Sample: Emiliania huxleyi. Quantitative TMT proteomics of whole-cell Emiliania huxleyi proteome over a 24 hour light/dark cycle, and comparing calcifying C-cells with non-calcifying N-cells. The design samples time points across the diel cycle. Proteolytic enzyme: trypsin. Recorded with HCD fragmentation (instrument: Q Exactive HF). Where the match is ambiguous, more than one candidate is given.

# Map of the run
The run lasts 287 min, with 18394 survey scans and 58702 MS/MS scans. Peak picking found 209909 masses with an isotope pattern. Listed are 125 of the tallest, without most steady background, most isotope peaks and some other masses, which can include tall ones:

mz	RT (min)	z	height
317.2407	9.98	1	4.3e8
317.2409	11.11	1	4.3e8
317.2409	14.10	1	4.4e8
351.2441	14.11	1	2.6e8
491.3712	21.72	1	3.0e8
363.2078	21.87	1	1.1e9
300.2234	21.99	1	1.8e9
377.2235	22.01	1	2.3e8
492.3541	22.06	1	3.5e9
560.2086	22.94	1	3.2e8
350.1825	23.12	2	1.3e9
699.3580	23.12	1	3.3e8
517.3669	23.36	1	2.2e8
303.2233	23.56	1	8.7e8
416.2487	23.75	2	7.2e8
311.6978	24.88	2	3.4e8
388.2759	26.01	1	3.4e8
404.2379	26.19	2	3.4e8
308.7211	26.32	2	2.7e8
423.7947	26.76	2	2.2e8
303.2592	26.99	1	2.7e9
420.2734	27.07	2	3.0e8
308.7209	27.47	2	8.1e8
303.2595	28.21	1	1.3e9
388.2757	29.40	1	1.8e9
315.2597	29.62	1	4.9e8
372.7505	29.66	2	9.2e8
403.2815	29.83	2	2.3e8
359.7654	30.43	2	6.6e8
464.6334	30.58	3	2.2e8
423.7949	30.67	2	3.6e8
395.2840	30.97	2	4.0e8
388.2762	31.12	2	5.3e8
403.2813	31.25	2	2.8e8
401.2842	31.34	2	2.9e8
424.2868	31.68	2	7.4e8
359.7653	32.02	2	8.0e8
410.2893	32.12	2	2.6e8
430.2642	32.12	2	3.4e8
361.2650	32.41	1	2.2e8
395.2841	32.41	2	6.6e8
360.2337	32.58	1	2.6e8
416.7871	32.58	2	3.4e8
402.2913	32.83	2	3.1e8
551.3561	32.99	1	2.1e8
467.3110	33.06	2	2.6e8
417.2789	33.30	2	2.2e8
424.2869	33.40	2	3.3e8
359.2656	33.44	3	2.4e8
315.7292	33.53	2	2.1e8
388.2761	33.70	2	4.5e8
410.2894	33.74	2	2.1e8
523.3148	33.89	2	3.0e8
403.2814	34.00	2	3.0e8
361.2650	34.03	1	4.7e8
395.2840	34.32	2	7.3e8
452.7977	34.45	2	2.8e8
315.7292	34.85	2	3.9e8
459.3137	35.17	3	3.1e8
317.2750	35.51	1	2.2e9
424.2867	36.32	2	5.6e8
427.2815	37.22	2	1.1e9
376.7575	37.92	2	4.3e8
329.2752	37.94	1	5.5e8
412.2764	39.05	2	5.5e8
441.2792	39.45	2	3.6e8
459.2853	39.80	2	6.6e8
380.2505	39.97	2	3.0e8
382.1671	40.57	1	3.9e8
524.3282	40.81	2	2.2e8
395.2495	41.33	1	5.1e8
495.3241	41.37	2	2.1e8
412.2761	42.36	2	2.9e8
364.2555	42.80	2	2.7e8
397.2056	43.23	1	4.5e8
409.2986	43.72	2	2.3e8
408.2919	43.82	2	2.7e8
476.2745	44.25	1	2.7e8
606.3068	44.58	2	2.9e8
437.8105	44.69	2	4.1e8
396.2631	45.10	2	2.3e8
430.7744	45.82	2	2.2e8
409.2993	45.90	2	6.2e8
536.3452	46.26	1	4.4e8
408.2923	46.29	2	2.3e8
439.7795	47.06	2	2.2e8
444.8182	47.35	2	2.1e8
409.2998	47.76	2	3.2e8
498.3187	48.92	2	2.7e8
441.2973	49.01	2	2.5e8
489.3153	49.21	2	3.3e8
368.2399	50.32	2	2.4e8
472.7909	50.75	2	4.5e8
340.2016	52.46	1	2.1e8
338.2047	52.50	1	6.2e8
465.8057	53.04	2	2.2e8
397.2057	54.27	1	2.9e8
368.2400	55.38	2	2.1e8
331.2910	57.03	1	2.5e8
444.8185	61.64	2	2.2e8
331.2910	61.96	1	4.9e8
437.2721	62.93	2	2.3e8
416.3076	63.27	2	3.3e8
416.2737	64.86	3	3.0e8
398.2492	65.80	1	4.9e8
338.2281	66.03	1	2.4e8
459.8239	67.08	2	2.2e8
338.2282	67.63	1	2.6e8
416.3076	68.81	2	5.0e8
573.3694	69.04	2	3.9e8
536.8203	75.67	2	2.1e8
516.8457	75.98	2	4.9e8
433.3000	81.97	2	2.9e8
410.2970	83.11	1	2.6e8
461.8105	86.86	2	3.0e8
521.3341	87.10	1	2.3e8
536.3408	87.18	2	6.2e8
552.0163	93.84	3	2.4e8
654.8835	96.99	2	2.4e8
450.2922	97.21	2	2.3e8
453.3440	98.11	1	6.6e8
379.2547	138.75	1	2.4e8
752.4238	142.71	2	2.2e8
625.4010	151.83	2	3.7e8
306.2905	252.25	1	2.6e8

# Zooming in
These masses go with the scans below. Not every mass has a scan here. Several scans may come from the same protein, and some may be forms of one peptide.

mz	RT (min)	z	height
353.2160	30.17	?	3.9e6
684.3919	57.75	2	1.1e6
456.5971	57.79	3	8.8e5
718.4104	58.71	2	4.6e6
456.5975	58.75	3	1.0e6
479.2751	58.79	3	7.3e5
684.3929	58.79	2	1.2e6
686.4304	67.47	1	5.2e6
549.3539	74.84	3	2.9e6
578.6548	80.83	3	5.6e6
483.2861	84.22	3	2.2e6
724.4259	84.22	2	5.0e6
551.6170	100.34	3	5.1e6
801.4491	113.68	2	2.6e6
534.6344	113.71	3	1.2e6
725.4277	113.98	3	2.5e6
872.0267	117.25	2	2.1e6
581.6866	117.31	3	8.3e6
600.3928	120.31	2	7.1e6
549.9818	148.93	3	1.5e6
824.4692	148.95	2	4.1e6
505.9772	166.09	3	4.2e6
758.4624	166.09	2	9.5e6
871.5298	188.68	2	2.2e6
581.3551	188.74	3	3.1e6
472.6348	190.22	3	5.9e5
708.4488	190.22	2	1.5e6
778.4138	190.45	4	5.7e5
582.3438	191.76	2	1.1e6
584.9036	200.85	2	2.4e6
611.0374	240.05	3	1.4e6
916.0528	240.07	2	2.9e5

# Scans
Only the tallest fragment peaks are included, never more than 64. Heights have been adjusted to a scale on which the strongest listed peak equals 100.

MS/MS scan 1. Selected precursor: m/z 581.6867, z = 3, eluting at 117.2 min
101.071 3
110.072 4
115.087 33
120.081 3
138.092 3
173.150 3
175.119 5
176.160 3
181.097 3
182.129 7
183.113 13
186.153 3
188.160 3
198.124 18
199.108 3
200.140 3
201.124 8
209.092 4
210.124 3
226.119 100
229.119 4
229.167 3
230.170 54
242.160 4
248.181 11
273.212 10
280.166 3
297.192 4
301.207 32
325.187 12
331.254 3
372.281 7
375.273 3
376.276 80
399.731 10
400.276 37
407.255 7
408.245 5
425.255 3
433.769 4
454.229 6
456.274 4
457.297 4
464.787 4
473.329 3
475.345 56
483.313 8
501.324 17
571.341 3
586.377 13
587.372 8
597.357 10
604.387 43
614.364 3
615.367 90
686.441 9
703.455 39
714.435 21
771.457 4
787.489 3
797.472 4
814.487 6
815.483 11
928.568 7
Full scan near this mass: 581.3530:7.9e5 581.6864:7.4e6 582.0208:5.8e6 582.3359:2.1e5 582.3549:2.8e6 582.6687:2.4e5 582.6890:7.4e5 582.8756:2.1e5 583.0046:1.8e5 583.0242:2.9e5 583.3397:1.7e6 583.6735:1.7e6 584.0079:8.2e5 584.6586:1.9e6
Fragment matches:
internal PQ 226.119
b4 615.367
y1 376.276
y2 475.345
cleaved tag 230.170
y3 604.387
y4 703.455
b2 400.276
b1 301.207
b5 714.435
internal PQ-CO 198.124
b3 501.324
internal VT-H2O 183.113
y3-H2O 586.377
internal PQV 325.187
b6 815.483
a1 273.212
b4-H2O 597.357
a5 686.441
b3-H2O 483.313
internal VT 201.124
a4 587.372
y6 928.568
a2 372.281
y5-H2O 2+ 407.255
y5-NH3 814.487
internal PQVE 454.229
b6-H2O 797.472
y6-NH3 2+ 456.274
y6 2+ 464.787
internal VE 229.119
a3 473.329
imm. Q 101.071
internal TP-H2O 181.097
a6 787.489
internal TP 199.108
Likeliest peptide: (tmt)-AVTNVTPQVEVK(tmt)
Estimated probability: 99%
Close rivals: -
Source protein: Small ribosomal subunit protein uS7c (rps7, Q4G343)

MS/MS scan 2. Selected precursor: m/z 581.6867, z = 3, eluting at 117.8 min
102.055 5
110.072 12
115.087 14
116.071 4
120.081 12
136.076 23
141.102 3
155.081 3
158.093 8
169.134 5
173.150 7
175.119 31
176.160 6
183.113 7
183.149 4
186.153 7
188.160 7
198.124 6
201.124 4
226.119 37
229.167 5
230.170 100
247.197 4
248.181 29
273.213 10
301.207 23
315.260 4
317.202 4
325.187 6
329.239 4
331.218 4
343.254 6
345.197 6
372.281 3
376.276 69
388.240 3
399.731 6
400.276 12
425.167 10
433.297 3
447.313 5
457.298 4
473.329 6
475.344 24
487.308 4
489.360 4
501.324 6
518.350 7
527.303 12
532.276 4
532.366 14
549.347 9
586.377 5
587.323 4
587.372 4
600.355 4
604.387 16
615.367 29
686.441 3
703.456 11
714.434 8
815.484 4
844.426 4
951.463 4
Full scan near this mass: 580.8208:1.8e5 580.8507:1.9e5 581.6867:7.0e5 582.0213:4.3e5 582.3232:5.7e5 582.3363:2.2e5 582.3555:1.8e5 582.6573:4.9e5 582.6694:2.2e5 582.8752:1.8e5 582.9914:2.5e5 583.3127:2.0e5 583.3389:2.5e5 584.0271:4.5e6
Same precursor as scan 1. Shared peaks include scan 1's b3, b4, b5, b6, y1, y2, y3 and y4.
Fragment matches:
cleaved tag 230.170
y1 376.276
b4 615.367
y2 475.344
b1 301.207
y3 604.387
b2 400.276
y4 703.456
a1 273.213
b5 714.434
b3 501.324
a3 473.329
internal PQV 325.187
imm. E 102.055
y3-H2O 586.377
b6 815.484
a4 587.372
a2 372.281
a5 686.441
Likeliest peptide: (tmt)-AVTNVTPQVEVK(tmt)
Estimated probability: 99%
Close rivals: -
Source protein: Small ribosomal subunit protein uS7c (rps7, Q4G343)

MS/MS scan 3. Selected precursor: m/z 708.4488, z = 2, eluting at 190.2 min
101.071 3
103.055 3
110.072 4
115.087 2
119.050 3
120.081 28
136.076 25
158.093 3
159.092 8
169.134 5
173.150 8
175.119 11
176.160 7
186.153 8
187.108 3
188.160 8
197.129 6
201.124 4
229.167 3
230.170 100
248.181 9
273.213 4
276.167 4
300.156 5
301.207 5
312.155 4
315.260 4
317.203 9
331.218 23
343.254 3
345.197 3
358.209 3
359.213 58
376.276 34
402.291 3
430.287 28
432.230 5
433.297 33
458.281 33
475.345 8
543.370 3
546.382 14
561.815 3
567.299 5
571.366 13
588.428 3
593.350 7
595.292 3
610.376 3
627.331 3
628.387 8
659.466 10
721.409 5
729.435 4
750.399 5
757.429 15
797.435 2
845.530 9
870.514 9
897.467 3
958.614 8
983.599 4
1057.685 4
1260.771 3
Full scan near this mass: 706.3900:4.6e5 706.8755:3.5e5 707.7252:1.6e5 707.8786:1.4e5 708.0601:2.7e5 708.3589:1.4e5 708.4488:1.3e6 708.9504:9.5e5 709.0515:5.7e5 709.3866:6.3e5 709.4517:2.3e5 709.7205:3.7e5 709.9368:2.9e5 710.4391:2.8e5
Fragment matches:
cleaved tag 230.170
b1 359.213
y1 376.276
b2 458.281
y2 433.297
a2 430.287
a1 331.218
b5 757.429
y3 546.382
b3 571.366
y4 659.466
b6 870.514
y6 845.530
y7 958.614
b4 628.387
internal LGE 300.156
b7 983.599
a5 729.435
y8 1057.685
b4-H2O 610.376
a3 543.370
Likeliest peptide: (tmt)-EVLGELLGK(tmt)
Estimated probability: 99%
Close rivals: -
Source protein: pyruvate dehydrogenase (acetyl-transferring) (EHUX00137_LOCUS42492, A0A7S3X2L0)

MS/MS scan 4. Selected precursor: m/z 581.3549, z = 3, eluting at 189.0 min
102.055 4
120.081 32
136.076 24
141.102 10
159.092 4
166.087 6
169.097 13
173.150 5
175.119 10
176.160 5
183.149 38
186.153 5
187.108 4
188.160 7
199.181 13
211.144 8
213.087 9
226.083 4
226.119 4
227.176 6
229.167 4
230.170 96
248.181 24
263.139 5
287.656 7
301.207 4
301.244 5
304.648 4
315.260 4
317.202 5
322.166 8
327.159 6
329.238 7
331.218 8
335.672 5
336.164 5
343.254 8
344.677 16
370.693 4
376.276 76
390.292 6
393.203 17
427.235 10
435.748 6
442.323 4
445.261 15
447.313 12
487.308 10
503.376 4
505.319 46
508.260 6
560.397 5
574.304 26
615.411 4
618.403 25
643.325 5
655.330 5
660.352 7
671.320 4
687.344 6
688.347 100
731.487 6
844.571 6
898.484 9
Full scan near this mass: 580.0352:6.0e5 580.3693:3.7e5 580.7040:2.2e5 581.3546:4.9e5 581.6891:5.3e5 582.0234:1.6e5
Fragment matches:
b4 688.347
cleaved tag 230.170
y1 376.276
y2 505.319
b3 574.304
y3 618.403
b2 445.261
y2-H2O 487.308
b6 898.484
b1 331.218
a4 660.352
y4 731.487
y5 844.571
b4-NH3 671.320
imm. E 102.055
Likeliest peptide: (tmt)-TNENPILLLEK(tmt)
Estimated probability: 99%
Close rivals: -
Source protein: Small ribosomal subunit protein uS7c (rps7, Q4G343)

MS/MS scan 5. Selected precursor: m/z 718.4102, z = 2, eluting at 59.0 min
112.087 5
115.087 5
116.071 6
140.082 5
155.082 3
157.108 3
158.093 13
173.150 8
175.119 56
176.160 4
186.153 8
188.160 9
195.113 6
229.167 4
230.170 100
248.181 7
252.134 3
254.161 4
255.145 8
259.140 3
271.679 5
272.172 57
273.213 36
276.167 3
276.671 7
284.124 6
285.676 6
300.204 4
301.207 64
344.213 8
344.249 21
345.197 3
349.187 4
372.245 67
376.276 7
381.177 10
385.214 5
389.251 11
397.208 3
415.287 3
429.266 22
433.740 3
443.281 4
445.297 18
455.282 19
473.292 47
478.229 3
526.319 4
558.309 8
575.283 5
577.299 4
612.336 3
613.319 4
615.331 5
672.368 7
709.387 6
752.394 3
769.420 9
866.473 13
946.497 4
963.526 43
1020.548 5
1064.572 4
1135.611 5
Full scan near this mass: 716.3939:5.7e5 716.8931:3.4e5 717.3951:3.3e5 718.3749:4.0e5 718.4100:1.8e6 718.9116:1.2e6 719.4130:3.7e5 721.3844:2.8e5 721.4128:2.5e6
Fragment matches:
cleaved tag 230.170
b2 372.245
b1 301.207
y1 175.119
b3 473.292
y9 963.526
a1 273.213
a2 344.249
b3-H2O 455.282
a3 445.297
y1-NH3 158.093
y8 866.473
y3 389.251
internal PPGE 381.177
y7 769.420
y6 672.368
internal PP 195.113
internal PGE 284.124
internal PPPPGE 575.283
y11 1135.611
y7 2+ 385.214
imm. R-NH3 112.087
y9-NH3 946.497
y10 1064.572
internal PPPG 349.187
y1-H2O 157.108
internal PPPGE 478.229
internal PG 155.082
y2 276.167
y8 2+ 433.740
y2-NH3 259.140
internal PGEL 397.208
internal PPG 252.134
y7-NH3 752.394
Likeliest peptide: (tmt)-AATPPPPGELTR
Estimated probability: 99%
Close rivals: -
Source protein: pyruvate dehydrogenase (acetyl-transferring) (EHUX00137_LOCUS42492, A0A7S3X2L0)

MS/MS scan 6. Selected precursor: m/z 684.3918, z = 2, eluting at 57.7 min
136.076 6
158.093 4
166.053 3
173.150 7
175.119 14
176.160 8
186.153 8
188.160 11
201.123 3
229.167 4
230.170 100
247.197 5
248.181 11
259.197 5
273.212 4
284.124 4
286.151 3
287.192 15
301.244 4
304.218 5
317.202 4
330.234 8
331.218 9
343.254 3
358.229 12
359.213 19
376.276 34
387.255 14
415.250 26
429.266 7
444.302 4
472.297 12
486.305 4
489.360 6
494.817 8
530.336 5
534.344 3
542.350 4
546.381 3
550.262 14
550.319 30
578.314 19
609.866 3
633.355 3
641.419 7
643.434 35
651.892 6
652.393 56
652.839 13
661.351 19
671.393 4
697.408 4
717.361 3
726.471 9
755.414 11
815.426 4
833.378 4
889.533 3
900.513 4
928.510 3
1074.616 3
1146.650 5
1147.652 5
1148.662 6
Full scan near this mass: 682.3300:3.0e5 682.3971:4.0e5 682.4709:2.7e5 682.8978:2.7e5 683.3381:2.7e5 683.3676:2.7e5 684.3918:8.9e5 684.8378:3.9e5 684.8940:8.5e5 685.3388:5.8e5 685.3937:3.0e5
Fragment matches:
cleaved tag 230.170
prec-CH4SO 2+ 652.393
y4 643.434
y1 376.276
a3 550.319
b2 415.250
b3 578.314
b4-CH4SO 661.351
b1 287.192
a2 387.255
y5-CH4SO 726.471
imm. Y 136.076
y2 489.360
a1 259.197
b6-CH4SO 815.426
y3 546.381
b7-CH4SO 928.510
y6-CH4SO 889.533
Likeliest peptide: (tmt)-GQYM(ox)PGIK(tmt)
Estimated probability: 95%
Close rivals: -
Source protein: pyruvate dehydrogenase (acetyl-transferring) (EHUX00137_LOCUS42492, A0A7S3X2L0)

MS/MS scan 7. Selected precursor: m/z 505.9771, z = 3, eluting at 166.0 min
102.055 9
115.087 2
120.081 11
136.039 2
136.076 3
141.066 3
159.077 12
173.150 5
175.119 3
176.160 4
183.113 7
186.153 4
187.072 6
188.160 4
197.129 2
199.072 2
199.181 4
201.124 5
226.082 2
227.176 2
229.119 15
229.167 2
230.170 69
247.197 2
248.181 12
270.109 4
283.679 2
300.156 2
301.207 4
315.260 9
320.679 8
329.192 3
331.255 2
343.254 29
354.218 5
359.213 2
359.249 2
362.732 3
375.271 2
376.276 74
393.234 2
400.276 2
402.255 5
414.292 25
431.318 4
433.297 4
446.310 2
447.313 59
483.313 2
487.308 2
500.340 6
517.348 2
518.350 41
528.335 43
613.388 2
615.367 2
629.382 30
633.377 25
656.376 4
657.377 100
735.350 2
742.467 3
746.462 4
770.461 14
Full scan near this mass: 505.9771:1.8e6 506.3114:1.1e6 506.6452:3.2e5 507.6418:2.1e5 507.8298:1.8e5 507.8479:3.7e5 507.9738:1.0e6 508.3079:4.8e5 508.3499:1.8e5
Fragment matches:
b4 657.377
y1 376.276
cleaved tag 230.170
y2 447.313
b3 528.335
y3 518.350
a4 629.382
b1 343.254
b2 414.292
y4 633.377
internal ID 229.119
b5 770.461
internal DA-CO 159.077
a1 315.260
imm. E 102.055
a3 500.340
internal DA 187.072
internal ID-CO 201.124
y5 746.462
internal II-CO 199.181
a5 742.467
y1-NH3 359.249
y4-H2O 615.367
internal IDA 300.156
internal II 227.176
Likeliest peptide: (tmt)-LANEIIDAAK(tmt)
Estimated probability: 99%
Close rivals: -
Source protein: Small ribosomal subunit protein uS7c (rps7, Q4G343)

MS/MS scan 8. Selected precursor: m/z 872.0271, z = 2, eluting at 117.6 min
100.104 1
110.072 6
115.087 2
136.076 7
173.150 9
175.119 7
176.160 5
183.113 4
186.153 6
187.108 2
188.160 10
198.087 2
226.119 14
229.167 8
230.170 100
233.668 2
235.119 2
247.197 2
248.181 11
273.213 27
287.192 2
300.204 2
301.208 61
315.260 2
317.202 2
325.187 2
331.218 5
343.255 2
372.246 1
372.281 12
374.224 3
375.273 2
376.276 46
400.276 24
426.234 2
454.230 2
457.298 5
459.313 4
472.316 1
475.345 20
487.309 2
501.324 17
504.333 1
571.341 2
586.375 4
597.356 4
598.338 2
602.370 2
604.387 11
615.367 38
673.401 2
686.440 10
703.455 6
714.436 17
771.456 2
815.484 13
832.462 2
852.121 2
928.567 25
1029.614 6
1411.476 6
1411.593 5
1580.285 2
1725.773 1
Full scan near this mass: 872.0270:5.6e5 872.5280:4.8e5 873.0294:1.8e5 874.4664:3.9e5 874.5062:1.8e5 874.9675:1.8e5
Same neutral mass as scan 1, at another charge and at about the same time. The peaks in common include that scan's b4, b5, b6, y1, y2, y3, y4 and y6.
Fragment matches:
cleaved tag 230.170
b1 301.208
y1 376.276
b4 615.367
a1 273.213
y6 928.567
b2 400.276
y2 475.345
b5 714.436
b3 501.324
internal PQ 226.119
b6 815.484
a2 372.281
y3 604.387
a5 686.440
y7 1029.614
y4 703.455
b4-H2O 597.356
y3-H2O 586.375
internal PQV 325.187
internal VTPQ 426.234
internal PQVE 454.230
b4-NH3 598.338
Likeliest peptide: (tmt)-AVTNVTPQVEVK(tmt)
Estimated probability: 99%
Close rivals: -
Source protein: Small ribosomal subunit protein uS7c (rps7, Q4G343)

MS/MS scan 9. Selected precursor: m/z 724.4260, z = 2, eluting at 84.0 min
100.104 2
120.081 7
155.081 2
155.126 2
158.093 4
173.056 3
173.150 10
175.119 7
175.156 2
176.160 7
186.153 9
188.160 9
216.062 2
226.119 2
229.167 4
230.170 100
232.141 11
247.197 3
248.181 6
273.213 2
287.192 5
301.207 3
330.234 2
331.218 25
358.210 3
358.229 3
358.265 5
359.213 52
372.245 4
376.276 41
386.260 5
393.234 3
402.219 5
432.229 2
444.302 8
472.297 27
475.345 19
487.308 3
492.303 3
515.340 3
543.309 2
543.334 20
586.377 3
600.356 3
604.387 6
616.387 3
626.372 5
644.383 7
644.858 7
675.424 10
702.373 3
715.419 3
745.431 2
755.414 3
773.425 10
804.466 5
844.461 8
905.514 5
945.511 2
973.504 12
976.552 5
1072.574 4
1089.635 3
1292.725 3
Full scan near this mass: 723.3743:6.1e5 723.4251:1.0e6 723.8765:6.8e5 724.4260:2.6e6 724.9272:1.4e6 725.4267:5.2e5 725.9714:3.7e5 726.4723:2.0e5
Fragment matches:
cleaved tag 230.170
b1 359.213
y1 376.276
b2 472.297
a1 331.218
b3 543.334
y2 475.345
b7 973.504
y4 675.424
b5 773.425
a2 444.302
b6 844.461
b4 644.383
y3 604.387
y6 905.514
y7 976.552
y1-H2O 358.265
y5 804.466
b4-H2O 626.372
b8 1072.574
a3 515.340
prec-H2O 2+ 715.419
y3-H2O 586.377
y8 1089.635
a4 616.387
b5-H2O 755.414
a5 745.431
a7 945.511
Likeliest peptide: (tmt)-ELATEAEVK(tmt)
Estimated probability: 99%
Close rivals: -
Source protein: pyruvate dehydrogenase (acetyl-transferring) (EHUX00137_LOCUS42492, A0A7S3X2L0)

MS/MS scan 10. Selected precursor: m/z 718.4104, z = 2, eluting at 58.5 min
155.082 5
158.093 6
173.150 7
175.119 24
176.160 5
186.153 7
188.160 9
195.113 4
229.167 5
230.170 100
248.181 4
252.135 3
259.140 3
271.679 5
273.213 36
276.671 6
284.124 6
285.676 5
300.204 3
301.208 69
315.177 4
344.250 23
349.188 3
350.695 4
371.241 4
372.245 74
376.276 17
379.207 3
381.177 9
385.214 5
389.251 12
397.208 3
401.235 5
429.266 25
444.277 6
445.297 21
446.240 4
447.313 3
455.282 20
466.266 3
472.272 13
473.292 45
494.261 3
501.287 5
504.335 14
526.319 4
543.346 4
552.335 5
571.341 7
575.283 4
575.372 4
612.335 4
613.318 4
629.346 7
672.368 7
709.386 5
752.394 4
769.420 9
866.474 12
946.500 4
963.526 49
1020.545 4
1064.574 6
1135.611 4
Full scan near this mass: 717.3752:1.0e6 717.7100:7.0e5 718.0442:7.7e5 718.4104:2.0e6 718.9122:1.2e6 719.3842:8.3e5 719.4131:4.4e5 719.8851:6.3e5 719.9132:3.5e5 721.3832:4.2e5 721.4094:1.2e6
Same precursor as scan 5. Recurring here: scan 5's y3, y6, y7, y7 2+, y8, y9, y10 and y11.
Fragment matches:
cleaved tag 230.170
b2 372.245
b1 301.208
y9 963.526
b3 473.292
a1 273.213
y1 175.119
a2 344.250
a3 445.297
b3-H2O 455.282
y8 866.474
y3 389.251
y7 769.420
internal PPGE 381.177
y6 672.368
y1-NH3 158.093
y10 1064.574
internal PGE 284.124
b4-H2O 552.335
internal PG 155.082
y7 2+ 385.214
y11 1135.611
y9-NH3 946.500
internal PPPPGE 575.283
y7-NH3 752.394
internal PP 195.113
y3-H2O 371.241
internal PPPPG 446.240
internal PPPG 349.188
internal PGEL 397.208
internal PPG 252.135
y2-NH3 259.140
internal PPGEL 494.261
Likeliest peptide: (tmt)-AATPPPPGELTR
Estimated probability: 99%
Close rivals: -
Source protein: pyruvate dehydrogenase (acetyl-transferring) (EHUX00137_LOCUS42492, A0A7S3X2L0)

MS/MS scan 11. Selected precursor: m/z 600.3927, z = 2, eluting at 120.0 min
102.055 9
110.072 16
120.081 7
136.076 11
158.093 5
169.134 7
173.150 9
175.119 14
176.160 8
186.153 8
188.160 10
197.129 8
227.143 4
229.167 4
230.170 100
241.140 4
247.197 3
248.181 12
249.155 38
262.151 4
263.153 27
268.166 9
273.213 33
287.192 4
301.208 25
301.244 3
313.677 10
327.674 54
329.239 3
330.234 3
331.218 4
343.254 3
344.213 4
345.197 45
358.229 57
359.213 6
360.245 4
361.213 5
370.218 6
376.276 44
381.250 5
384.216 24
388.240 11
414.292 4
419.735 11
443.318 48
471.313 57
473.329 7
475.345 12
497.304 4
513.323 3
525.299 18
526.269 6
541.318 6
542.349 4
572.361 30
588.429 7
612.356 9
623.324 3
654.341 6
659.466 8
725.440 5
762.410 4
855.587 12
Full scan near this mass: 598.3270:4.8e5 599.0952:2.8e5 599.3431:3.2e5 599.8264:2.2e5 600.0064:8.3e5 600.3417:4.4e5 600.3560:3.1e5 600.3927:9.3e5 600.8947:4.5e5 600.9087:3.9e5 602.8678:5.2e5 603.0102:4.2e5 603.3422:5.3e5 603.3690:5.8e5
Fragment matches:
cleaved tag 230.170
b1 345.197
y1 376.276
y2 475.345
y6 855.587
b4 612.356
y4 659.466
y3 588.429
b3 541.318
b5 725.440
a3 513.323
y4 2+ 330.234
Likeliest peptide: (tmt)-DPVALVK(tmt)
Estimated probability: 95%
Close rivals: -
Source protein: pyruvate dehydrogenase (acetyl-transferring) (EHUX00137_LOCUS42492, A0A7S3X2L0)

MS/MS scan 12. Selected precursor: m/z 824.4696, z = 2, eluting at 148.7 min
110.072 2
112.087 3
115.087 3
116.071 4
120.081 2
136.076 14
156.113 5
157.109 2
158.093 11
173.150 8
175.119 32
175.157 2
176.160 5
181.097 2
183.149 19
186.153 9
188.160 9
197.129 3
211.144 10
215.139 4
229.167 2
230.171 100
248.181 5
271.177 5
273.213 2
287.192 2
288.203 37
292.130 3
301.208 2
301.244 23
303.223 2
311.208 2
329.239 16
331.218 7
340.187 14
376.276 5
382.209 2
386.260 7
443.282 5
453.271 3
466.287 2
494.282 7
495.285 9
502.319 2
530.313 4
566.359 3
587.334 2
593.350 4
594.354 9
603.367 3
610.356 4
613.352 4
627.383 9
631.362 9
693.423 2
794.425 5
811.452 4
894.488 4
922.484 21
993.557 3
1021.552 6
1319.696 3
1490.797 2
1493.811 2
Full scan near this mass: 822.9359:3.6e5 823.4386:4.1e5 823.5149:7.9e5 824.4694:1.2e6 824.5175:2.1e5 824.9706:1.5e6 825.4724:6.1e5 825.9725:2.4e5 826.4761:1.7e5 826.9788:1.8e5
Fragment matches:
cleaved tag 230.171
y2 288.203
y1 175.119
a1 301.244
b7 922.484
internal PI-CO 183.149
b1 329.239
internal PIE 340.187
imm. Y 136.076
y1-NH3 158.093
internal PI 211.144
b5 631.362
y5 627.383
b2 386.260
b8 1021.552
y2-NH3 271.177
b3 443.282
b6 794.425
b4 530.313
y5-NH3 610.356
a7 894.488
b5-H2O 613.352
imm. R-NH3 112.087
internal YQ 292.130
internal VP 197.129
internal PIEI 453.271
a5 603.367
y12 1319.696
a8 993.557
a4 502.319
y1-H2O 157.109
Likeliest peptide: (tmt)-VGGSTYQVPIEIR
Estimated probability: 99%
Close rivals: -
Source protein: Small ribosomal subunit protein uS7c (rps7, Q4G343)

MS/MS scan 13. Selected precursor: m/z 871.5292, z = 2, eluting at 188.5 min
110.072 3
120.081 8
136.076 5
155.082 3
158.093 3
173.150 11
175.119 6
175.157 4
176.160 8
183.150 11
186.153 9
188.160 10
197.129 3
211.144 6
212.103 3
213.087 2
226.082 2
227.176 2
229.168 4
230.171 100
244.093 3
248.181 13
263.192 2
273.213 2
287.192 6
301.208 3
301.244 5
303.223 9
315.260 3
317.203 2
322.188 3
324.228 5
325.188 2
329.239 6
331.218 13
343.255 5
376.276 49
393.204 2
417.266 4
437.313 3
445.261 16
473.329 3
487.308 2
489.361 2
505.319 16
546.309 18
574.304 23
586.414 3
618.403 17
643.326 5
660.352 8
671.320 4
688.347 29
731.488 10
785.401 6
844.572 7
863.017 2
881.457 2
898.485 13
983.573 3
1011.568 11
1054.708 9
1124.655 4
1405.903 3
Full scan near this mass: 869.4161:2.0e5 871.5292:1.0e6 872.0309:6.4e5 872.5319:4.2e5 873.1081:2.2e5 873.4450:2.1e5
The same neutral mass as scan 4, at another charge and at about the same time. Recurring here: scan 4's b3, b4, b6, y1, y2, y3, y4 and y5.
Fragment matches:
cleaved tag 230.171
y1 376.276
b4 688.347
b3 574.304
a3 546.309
y3 618.403
y2 505.319
b2 445.261
b1 331.218
b6 898.485
b7 1011.568
internal PI-CO 183.150
y4 731.488
a1 303.223
y7 1054.708
a4 660.352
y5 844.572
internal PI 211.144
b5 785.401
internal PIL 324.228
b8 1124.655
a2 417.266
b4-NH3 671.320
internal PILL 437.313
internal NE 244.093
a7 983.573
internal NP 212.103
prec-NH3 2+ 863.017
internal NPI 325.188
internal NE-H2O 226.082
internal IL 227.176
b6-NH3 881.457
y2-H2O 487.308
Likeliest peptide: (tmt)-TNENPILLLEK(tmt)
Estimated probability: 99%
Close rivals: -
Source protein: Small ribosomal subunit protein uS7c (rps7, Q4G343)

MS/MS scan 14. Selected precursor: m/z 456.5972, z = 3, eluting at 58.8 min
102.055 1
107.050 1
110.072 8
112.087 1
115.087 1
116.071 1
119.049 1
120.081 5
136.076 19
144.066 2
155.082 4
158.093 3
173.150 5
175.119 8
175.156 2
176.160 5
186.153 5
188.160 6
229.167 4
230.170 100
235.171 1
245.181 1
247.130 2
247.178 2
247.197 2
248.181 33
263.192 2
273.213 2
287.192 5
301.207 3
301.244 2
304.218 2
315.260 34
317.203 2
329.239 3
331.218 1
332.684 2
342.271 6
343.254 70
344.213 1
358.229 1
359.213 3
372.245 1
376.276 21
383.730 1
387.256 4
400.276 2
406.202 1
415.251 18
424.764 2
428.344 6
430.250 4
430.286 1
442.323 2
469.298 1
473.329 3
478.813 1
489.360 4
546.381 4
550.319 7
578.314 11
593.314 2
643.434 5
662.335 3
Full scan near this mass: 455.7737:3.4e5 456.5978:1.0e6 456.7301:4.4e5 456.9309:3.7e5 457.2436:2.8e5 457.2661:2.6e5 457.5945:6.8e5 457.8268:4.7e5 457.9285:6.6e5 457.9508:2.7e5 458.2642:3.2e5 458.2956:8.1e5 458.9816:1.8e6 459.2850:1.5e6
The same neutral mass as scan 6, in a different charge state. Shared peaks include scan 6's b1, b2, b3, y1, y2, y3 and y4.
Fragment matches:
cleaved tag 230.170
y1 376.276
imm. Y 136.076
b2 415.251
b3 578.314
a3 550.319
b1 287.192
y4 643.434
y3 546.381
y2 489.360
a2 387.256
y2 2+ 245.181
Likeliest peptide: (tmt)-GQYM(ox)PGIK(tmt)
Estimated probability: 95%
Close rivals: -
Source protein: pyruvate dehydrogenase (acetyl-transferring) (EHUX00137_LOCUS42492, A0A7S3X2L0)

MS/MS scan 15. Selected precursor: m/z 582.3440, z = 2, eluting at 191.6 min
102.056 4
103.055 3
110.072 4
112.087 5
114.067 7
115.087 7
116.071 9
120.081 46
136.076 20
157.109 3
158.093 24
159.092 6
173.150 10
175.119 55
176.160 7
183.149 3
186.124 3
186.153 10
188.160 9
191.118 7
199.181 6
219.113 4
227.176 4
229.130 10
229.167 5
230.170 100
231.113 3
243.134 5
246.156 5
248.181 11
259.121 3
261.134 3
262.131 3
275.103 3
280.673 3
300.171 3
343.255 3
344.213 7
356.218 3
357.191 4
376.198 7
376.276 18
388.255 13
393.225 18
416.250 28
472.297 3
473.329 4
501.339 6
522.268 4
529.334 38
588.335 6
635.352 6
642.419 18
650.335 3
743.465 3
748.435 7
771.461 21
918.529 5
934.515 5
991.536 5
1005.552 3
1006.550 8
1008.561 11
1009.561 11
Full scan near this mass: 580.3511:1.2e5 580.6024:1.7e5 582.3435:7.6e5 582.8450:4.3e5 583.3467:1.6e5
Fragment matches:
cleaved tag 230.170
y1 175.119
imm. F 120.081
b2 529.334
b1 416.250
y1-NH3 158.093
b4 771.461
y3 393.225
b3 642.419
a1 388.255
y2-NH3 229.130
internal FA-CO 191.118
y3-NH3 376.198
y6 748.435
imm. W 159.092
internal LI-CO 199.181
a2 501.339
y5 635.352
imm. R-NH3 112.087
internal IE 243.134
y2 246.156
b5 918.529
internal LI 227.176
y4 522.268
imm. E 102.056
internal FA 219.113
y1-H2O 157.109
internal LIE 356.218
a4 743.465
Likeliest peptide: (tmt)-WLIEFAR
Estimated probability: 99%
Close rivals: -
Source protein: Small ribosomal subunit protein uS7c (rps7, Q4G343)

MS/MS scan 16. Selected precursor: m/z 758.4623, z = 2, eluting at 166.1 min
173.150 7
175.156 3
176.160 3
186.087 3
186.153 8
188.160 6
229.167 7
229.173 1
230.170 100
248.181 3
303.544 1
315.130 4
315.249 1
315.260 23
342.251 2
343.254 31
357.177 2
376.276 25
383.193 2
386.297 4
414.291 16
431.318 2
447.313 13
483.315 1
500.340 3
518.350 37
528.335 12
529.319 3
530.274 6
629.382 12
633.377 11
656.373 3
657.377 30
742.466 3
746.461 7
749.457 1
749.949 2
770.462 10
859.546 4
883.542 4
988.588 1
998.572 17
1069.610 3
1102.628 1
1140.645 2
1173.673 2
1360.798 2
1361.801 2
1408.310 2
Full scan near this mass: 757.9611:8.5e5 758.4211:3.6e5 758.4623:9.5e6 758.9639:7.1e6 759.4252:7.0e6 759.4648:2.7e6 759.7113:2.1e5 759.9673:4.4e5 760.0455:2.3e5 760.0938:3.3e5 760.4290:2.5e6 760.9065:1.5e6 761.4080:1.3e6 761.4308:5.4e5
The same neutral mass as scan 7, at another charge and at about the same time. Recurring here: scan 7's b3, b4, b5, y1, y2, y3, y4 and y5.
Fragment matches:
cleaved tag 230.170
y3 518.350
b1 343.254
b4 657.377
y1 376.276
a1 315.260
b7 998.572
b2 414.291
y2 447.313
b3 528.335
a4 629.382
y4 633.377
b5 770.462
y5 746.461
b6 883.542
y6 859.546
internal ANE 315.130
a2 386.297
b8 1069.610
a3 500.340
a5 742.466
internal AN 186.087
b9 1140.645
prec-NH3 2+ 749.949
internal NEI 357.177
y9 1173.673
y8 1102.628
prec-H2O 2+ 749.457
y7 988.588
Likeliest peptide: (tmt)-LANEIIDAAK(tmt)
Estimated probability: 99%
Close rivals: -
Source protein: Small ribosomal subunit protein uS7c (rps7, Q4G343)

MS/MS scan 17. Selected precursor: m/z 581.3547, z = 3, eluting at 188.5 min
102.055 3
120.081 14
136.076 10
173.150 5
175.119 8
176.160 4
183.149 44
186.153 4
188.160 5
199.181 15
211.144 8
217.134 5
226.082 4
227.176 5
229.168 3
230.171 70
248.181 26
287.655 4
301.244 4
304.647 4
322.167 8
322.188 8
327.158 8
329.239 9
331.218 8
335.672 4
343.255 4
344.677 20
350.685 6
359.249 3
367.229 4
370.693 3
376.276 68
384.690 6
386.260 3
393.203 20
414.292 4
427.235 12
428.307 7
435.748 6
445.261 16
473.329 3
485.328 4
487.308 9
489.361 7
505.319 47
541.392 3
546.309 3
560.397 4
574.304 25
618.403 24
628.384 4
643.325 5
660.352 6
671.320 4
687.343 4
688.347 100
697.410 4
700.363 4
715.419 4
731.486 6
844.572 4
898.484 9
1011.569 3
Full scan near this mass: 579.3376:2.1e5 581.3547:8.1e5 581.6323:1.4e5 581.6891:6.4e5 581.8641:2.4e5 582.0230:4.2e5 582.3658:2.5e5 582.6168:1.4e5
The same precursor as scan 4. Shared peaks include scan 4's b3, b4, b6, y1, y2, y3, y4 and y5.
Fragment matches:
b4 688.347
cleaved tag 230.171
y1 376.276
y2 505.319
internal PI-CO 183.149
b3 574.304
y3 618.403
b2 445.261
internal IL-CO 199.181
y2-H2O 487.308
b6 898.484
b1 331.218
internal PI 211.144
y4 731.486
a4 660.352
internal IL 227.176
y5 844.572
b4-NH3 671.320
y10-H2O 2+ 697.410
b7 1011.569
y1-NH3 359.249
imm. E 102.055
a3 546.309
Likeliest peptide: (tmt)-TNENPILLLEK(tmt)
Estimated probability: 99%
Close rivals: -
Source protein: Small ribosomal subunit protein uS7c (rps7, Q4G343)

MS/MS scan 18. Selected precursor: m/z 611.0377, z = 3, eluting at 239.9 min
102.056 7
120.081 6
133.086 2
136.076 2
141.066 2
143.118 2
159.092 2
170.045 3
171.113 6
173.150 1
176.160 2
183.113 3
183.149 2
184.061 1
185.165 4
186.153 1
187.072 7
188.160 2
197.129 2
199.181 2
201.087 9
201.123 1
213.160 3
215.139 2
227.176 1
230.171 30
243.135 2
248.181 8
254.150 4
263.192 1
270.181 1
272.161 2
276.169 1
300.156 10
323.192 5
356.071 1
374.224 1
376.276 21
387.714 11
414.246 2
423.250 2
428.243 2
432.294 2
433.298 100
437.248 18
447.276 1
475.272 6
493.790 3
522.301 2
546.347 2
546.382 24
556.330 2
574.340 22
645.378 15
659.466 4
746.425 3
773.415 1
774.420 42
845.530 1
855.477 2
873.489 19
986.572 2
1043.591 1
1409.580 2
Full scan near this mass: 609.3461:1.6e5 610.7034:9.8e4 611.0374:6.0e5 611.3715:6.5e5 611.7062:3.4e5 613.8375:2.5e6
Compared with scan 3, this peptide measures about 415.21 Da heavier. Shared peaks include scan 3's y1, y2, y3, y4 and y6. Shifted by that mass: that scan's b1 to 774.420 (b6 here), b2 to 873.489 (b7 here), b3 to 986.572 (b8 here), b4 to 1043.591 (b9 here).
Fragment matches:
y2 433.298
b6 774.420
cleaved tag 230.171
y3 546.382
b4 574.340
y1 376.276
b7 873.489
b5 645.378
internal VAE 300.156
internal AE 201.087
internal GE 187.072
imm. E 102.056
internal VA 171.113
b3 475.272
internal VL-CO 185.165
y4 659.466
internal TVA-H2O 254.150
internal TV-H2O 183.113
internal VL 213.160
a6 746.425
internal EL-CO 215.139
internal LL-CO 199.181
a4 546.347
b4-H2O 556.330
internal EL 243.135
internal VA-CO 143.118
b7-H2O 855.477
internal TVA 272.161
b8 986.572
y6 845.530
internal VLG 270.181
internal TV 201.123
internal LL 227.176
b2 374.224
b9 1043.591
a3 447.276
Likeliest peptide: (tmt)-GSTVAEVLGELLGK(tmt)
Estimated probability: 99%
Close rivals: -
Source protein: pyruvate dehydrogenase (acetyl-transferring) (EHUX00137_LOCUS42492, A0A7S3X2L0)

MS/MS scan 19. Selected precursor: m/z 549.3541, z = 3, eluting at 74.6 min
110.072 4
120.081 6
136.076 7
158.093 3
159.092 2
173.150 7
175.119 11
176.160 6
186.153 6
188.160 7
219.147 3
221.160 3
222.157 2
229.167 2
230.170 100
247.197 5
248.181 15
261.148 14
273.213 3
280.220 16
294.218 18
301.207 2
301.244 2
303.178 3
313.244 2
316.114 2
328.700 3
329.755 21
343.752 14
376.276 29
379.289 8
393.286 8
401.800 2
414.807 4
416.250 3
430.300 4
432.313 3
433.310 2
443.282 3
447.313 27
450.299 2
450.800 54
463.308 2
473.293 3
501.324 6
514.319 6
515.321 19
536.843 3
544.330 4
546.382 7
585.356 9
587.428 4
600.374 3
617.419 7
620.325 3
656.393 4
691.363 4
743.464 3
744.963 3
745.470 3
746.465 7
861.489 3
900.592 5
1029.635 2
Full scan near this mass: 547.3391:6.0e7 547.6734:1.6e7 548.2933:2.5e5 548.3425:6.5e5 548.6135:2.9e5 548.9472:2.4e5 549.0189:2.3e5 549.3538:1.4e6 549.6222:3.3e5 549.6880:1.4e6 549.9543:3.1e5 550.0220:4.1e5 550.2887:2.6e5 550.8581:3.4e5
Fragment matches:
cleaved tag 230.170
b4 2+ 450.800
y1 376.276
y2 447.313
b5 2+ 515.321
b1 2+ 294.218
b2 2+ 343.752
b3 2+ 393.286
y3 546.382
y5 746.465
y4 617.419
b4 900.592
b1 587.428
y6 861.489
b7 2+ 600.374
internal DEA 316.114
b5 1029.635
Likeliest peptide: (tmt)-K(tmt)VVDEAVAK(tmt)
Estimated probability: 99%
Close rivals: -
Source protein: pyruvate dehydrogenase (acetyl-transferring) (EHUX00137_LOCUS42492, A0A7S3X2L0)

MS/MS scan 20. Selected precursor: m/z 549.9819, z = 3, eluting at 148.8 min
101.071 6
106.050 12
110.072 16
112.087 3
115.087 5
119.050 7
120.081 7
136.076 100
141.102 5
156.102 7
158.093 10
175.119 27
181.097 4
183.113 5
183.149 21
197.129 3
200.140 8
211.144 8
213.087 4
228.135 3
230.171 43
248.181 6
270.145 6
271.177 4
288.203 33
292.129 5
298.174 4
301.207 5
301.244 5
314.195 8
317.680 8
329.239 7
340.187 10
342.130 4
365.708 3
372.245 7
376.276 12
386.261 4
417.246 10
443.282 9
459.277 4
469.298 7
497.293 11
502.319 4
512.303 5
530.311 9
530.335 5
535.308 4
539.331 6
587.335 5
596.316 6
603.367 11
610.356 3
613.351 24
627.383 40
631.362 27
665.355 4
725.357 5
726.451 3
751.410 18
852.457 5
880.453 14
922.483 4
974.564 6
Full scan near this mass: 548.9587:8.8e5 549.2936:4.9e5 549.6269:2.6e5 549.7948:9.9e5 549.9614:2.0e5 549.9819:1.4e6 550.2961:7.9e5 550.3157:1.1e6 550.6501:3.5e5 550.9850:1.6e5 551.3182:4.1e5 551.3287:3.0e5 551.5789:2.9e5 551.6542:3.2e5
Same neutral mass as scan 12, at another charge and at about the same time. The peaks in common include that scan's b2, b3, b4, b5, b7, y1, y2 and y5.
Fragment matches:
imm. Y 136.076
cleaved tag 230.171
y5 627.383
y2 288.203
b5 631.362
y1 175.119
b5-H2O 613.351
internal PI-CO 183.149
a5 603.367
internal PIE 340.187
y1-NH3 158.093
y3 417.246
b3 443.282
b4 530.311
internal QV-CO 200.140
internal PI 211.144
y5 2+ 314.195
b1 329.239
imm. Q 101.071
internal YQ 292.129
y4 530.335
b4-H2O 512.303
a1 301.244
y2-NH3 271.177
b2 386.261
a4 502.319
b7 922.483
internal VP 197.129
y6 726.451
imm. R-NH3 112.087
y5-NH3 610.356
internal QV 228.135
Likeliest peptide: (tmt)-VGGSTYQVPIEIR
Estimated probability: 99%
Close rivals: -
Source protein: Small ribosomal subunit protein uS7c (rps7, Q4G343)

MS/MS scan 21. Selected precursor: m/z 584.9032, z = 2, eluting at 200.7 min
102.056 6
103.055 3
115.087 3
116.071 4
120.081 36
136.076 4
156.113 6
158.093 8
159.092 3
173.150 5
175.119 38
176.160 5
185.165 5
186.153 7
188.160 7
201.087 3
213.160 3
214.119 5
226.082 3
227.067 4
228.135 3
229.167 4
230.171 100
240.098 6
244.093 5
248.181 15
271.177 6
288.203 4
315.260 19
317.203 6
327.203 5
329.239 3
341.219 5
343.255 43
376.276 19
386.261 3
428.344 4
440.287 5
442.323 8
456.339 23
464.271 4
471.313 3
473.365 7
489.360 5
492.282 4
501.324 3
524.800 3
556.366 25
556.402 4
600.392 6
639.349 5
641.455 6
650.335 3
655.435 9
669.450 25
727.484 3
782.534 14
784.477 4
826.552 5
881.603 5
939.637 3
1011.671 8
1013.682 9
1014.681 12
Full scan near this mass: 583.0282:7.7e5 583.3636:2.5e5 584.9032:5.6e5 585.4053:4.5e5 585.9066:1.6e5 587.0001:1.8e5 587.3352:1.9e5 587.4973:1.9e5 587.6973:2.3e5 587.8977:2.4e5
Fragment matches:
cleaved tag 230.171
b1 343.255
y1 175.119
b4 669.450
b3 556.366
a1 315.260
b5 782.534
b2 442.323
y1-NH3 158.093
a4 641.455
y2-NH3 271.177
b6 881.603
internal VNLL 440.287
internal VNL 327.203
internal NLL 341.219
y7 826.552
y2 288.203
y6 727.484
Likeliest peptide: (tmt)-LVNLLVIR
Estimated probability: 95%
Close rivals: -
Source protein: Small ribosomal subunit protein uS7c (rps7, Q4G343)

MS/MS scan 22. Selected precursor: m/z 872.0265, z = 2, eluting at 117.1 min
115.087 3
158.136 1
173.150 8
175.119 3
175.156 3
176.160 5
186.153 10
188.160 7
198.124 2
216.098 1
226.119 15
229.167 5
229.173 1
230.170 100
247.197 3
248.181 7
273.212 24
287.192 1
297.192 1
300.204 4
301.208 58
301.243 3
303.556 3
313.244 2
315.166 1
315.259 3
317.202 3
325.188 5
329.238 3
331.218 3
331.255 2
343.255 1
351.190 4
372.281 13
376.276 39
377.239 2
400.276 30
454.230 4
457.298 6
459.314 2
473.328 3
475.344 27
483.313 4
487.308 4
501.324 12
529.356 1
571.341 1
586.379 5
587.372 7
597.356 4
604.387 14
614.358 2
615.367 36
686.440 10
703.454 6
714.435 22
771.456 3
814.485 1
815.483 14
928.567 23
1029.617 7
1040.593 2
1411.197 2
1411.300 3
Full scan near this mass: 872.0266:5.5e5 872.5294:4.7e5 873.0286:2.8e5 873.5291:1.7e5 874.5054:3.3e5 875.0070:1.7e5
The same neutral mass as scan 1, at another charge and at about the same time. Shared peaks include that scan's b4, b5, b6, y1, y2, y3, y4 and y6.
Fragment matches:
cleaved tag 230.170
b1 301.208
y1 376.276
b4 615.367
b2 400.276
y2 475.344
a1 273.212
y6 928.567
b5 714.435
internal PQ 226.119
y3 604.387
b6 815.483
a2 372.281
b3 501.324
a5 686.440
a4 587.372
y7 1029.617
y4 703.454
internal PQV 325.188
y3-H2O 586.379
b4-H2O 597.356
b3-H2O 483.313
internal PQVE 454.230
a3 473.328
b8 1040.593
internal PQ-CO 198.124
internal TN 216.098
y5-NH3 814.485
internal VTN 315.166
Likeliest peptide: (tmt)-AVTNVTPQVEVK(tmt)
Estimated probability: 99%
Close rivals: -
Source protein: Small ribosomal subunit protein uS7c (rps7, Q4G343)

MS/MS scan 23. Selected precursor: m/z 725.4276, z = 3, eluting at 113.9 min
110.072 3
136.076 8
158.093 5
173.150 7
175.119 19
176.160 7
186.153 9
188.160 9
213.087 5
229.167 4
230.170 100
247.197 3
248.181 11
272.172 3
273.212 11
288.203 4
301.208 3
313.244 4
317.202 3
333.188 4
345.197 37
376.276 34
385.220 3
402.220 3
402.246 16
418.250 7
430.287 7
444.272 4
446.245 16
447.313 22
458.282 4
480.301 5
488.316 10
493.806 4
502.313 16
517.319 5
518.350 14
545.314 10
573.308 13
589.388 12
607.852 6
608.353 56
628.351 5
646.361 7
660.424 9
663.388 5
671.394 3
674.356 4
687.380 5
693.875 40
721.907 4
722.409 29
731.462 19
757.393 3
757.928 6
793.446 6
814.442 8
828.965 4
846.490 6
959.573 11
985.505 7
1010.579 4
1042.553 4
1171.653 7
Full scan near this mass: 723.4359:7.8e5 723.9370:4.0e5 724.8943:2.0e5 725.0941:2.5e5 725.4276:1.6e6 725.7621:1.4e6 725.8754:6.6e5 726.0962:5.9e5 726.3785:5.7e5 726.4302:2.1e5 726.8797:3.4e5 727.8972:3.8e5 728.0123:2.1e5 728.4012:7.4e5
Fragment matches:
cleaved tag 230.170
b7 2+ 608.353
b1 345.197
y1 376.276
b9 2+ 722.409
y2 447.313
y6 731.462
b2 446.245
b5 2+ 502.313
y3 518.350
y4 589.388
y8 959.573
b3 545.314
y5 660.424
y10 1171.653
y2-NH3 430.287
b4 646.361
a2 418.250
y7 846.490
b10 2+ 757.928
b11 2+ 793.446
a3 517.319
b4-H2O 628.351
internal PD 213.087
b12 2+ 828.965
a1 317.202
internal TK(tmt)PD 671.394
Likeliest peptide: (tmt)-DTVTK(tmt)PDIDAAAAAK(tmt)
Estimated probability: 99%
Close rivals: -
Source protein: pyruvate dehydrogenase (acetyl-transferring) (EHUX00137_LOCUS42492, A0A7S3X2L0)

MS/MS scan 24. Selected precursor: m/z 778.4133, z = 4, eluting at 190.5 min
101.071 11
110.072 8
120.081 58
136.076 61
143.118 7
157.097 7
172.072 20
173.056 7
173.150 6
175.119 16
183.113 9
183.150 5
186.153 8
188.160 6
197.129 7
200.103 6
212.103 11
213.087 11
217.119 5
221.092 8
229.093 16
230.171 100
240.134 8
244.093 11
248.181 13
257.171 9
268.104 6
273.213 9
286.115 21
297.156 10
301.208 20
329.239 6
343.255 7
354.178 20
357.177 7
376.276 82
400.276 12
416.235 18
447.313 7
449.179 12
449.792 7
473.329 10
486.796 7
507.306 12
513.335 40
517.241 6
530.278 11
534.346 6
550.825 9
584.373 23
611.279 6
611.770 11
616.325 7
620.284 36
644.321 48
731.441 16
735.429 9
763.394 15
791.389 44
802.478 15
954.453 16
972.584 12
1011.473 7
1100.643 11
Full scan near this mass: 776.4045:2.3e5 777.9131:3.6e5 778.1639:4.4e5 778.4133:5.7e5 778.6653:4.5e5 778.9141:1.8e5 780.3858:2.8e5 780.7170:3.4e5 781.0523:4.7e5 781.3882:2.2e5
Fragment matches:
cleaved tag 230.171
y1 376.276
imm. Y 136.076
imm. F 120.081
b4 644.321
b5 791.389
y2 513.335
y3 584.373
internal GGNG 286.115
internal GN 172.072
b1 301.208
b2 416.235
internal NN 229.093
y4 731.441
b6 954.453
y5 802.478
a5 763.394
y7 972.584
b3 530.278
y9 1100.643
imm. Q 101.071
a1 273.213
y2 2+ 257.171
y9 2+ 550.825
imm. H 110.072
internal YG 221.092
internal VG 157.097
b7 1011.473
y7 2+ 486.796
a4 616.325
internal AQ 200.103
Likeliest peptide: (tmt)-ADNNFYGGNGIVGAQTSLGAGLAFAHK(tmt) selected as M+2
Estimated probability: 80%
Close rivals: (tmt)-ADNNFYGGN(deam)GIVGAQTSLGAGLAFAHK(tmt) selected as M+1 (10%); (tmt)-ADNNFYGGNGIVGAQ(deam)TSLGAGLAFAHK(tmt) selected as M+1 (5%)
A deamidated peptide is hard to tell from a heavier isotope of the unmodified one.
Source protein: pyruvate dehydrogenase (acetyl-transferring) (EHUX00137_LOCUS42492, A0A7S3X2L0)

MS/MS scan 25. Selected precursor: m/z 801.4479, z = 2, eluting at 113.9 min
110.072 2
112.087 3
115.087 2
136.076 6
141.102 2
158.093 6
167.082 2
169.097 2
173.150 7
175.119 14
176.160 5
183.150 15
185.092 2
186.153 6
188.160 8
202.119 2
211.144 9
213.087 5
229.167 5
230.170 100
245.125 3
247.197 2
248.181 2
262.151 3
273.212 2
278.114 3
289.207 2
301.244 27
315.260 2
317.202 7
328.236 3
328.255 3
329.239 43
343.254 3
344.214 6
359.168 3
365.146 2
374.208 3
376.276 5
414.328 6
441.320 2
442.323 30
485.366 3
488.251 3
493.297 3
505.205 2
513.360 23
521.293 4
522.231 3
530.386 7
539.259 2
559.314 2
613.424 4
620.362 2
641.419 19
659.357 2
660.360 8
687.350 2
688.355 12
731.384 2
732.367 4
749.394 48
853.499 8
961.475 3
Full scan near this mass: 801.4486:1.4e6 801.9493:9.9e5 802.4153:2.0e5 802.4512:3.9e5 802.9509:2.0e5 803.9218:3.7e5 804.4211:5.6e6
Fragment matches:
cleaved tag 230.170
y6 749.394
b1 329.239
b2 442.323
a1 301.244
b3 513.360
b4 641.419
internal PI-CO 183.150
y1 175.119
internal PI 211.144
b6 853.499
imm. Y 136.076
y1-NH3 158.093
a2 414.328
internal PD 213.087
y6-NH3 732.367
a4 613.424
y2-NH3 245.125
y3-NH3 359.168
internal YN 278.114
y4-NH3 522.231
y2 262.151
internal PIY 374.208
a3 485.366
imm. R-NH3 112.087
y8 961.475
internal PIYN 488.251
y4 539.259
y6-H2O 731.384
internal YNS 365.146
internal PD-CO 185.092
Likeliest peptide: (tmt)-VLAQPDPIYNSR
Estimated probability: 99%
Close rivals: -
Source protein: Small ribosomal subunit protein uS7c (rps7, Q4G343)

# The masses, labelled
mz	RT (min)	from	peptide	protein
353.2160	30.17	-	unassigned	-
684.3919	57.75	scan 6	(tmt)-GQYM(ox)PGIK(tmt)	pyruvate dehydrogenase (acetyl-transferring) (A0A7S3X2L0)
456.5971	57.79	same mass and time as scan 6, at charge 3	(tmt)-GQYM(ox)PGIK(tmt)	pyruvate dehydrogenase (acetyl-transferring) (A0A7S3X2L0)
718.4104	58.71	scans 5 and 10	(tmt)-AATPPPPGELTR	pyruvate dehydrogenase (acetyl-transferring) (A0A7S3X2L0)
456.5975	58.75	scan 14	(tmt)-GQYM(ox)PGIK(tmt)	pyruvate dehydrogenase (acetyl-transferring) (A0A7S3X2L0)
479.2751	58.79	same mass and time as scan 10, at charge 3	(tmt)-AATPPPPGELTR	pyruvate dehydrogenase (acetyl-transferring) (A0A7S3X2L0)
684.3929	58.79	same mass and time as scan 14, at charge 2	(tmt)-GQYM(ox)PGIK(tmt)	pyruvate dehydrogenase (acetyl-transferring) (A0A7S3X2L0)
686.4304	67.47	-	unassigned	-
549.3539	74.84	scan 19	(tmt)-K(tmt)VVDEAVAK(tmt)	pyruvate dehydrogenase (acetyl-transferring) (A0A7S3X2L0)
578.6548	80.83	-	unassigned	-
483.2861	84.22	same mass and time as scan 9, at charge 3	(tmt)-ELATEAEVK(tmt)	pyruvate dehydrogenase (acetyl-transferring) (A0A7S3X2L0)
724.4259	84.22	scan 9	(tmt)-ELATEAEVK(tmt)	pyruvate dehydrogenase (acetyl-transferring) (A0A7S3X2L0)
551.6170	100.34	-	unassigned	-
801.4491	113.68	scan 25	(tmt)-VLAQPDPIYNSR	rps7
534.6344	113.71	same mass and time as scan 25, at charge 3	(tmt)-VLAQPDPIYNSR	rps7
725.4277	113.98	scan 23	(tmt)-DTVTK(tmt)PDIDAAAAAK(tmt)	pyruvate dehydrogenase (acetyl-transferring) (A0A7S3X2L0)
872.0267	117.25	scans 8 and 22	(tmt)-AVTNVTPQVEVK(tmt)	rps7
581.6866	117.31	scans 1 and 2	(tmt)-AVTNVTPQVEVK(tmt)	rps7
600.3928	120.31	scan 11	(tmt)-DPVALVK(tmt)	pyruvate dehydrogenase (acetyl-transferring) (A0A7S3X2L0)
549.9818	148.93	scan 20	(tmt)-VGGSTYQVPIEIR	rps7
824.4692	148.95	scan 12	(tmt)-VGGSTYQVPIEIR	rps7
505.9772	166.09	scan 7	(tmt)-LANEIIDAAK(tmt)	rps7
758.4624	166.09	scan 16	(tmt)-LANEIIDAAK(tmt)	rps7
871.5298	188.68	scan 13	(tmt)-TNENPILLLEK(tmt)	rps7
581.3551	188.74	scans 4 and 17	(tmt)-TNENPILLLEK(tmt)	rps7
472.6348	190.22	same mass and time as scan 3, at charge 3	(tmt)-EVLGELLGK(tmt)	pyruvate dehydrogenase (acetyl-transferring) (A0A7S3X2L0)
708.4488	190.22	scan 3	(tmt)-EVLGELLGK(tmt)	pyruvate dehydrogenase (acetyl-transferring) (A0A7S3X2L0)
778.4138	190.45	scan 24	(tmt)-ADNNFYGGNGIVGAQTSLGAGLAFAHK(tmt) selected as M+2 (uncertain)	pyruvate dehydrogenase (acetyl-transferring) (A0A7S3X2L0)
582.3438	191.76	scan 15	(tmt)-WLIEFAR	rps7
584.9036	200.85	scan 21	(tmt)-LVNLLVIR	rps7
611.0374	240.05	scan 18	(tmt)-GSTVAEVLGELLGK(tmt)	pyruvate dehydrogenase (acetyl-transferring) (A0A7S3X2L0)
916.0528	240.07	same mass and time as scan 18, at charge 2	(tmt)-GSTVAEVLGELLGK(tmt)	pyruvate dehydrogenase (acetyl-transferring) (A0A7S3X2L0)

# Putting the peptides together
- Scans 1, 2, 4, 7, 8, 12, 13, 15, 16, 17, 20, 21, 22 and 25: 7 peptides of Small ribosomal subunit protein uS7c (rps7, Q4G343). These scans cover residues 10-29, 54-76, 80-92, 103-109 and 120-129 of its 156 residues.
- Scans 3, 5, 6, 9, 10, 11, 14, 18, 19, 23 and 24: 9 peptides of pyruvate dehydrogenase (acetyl-transferring) (EHUX00137_LOCUS42492, A0A7S3X2L0). These scans cover residues 60-74, 184-197, 214-240, 304-311, 371-377, 384-392, 400-408 and 411-422 of its 446 residues.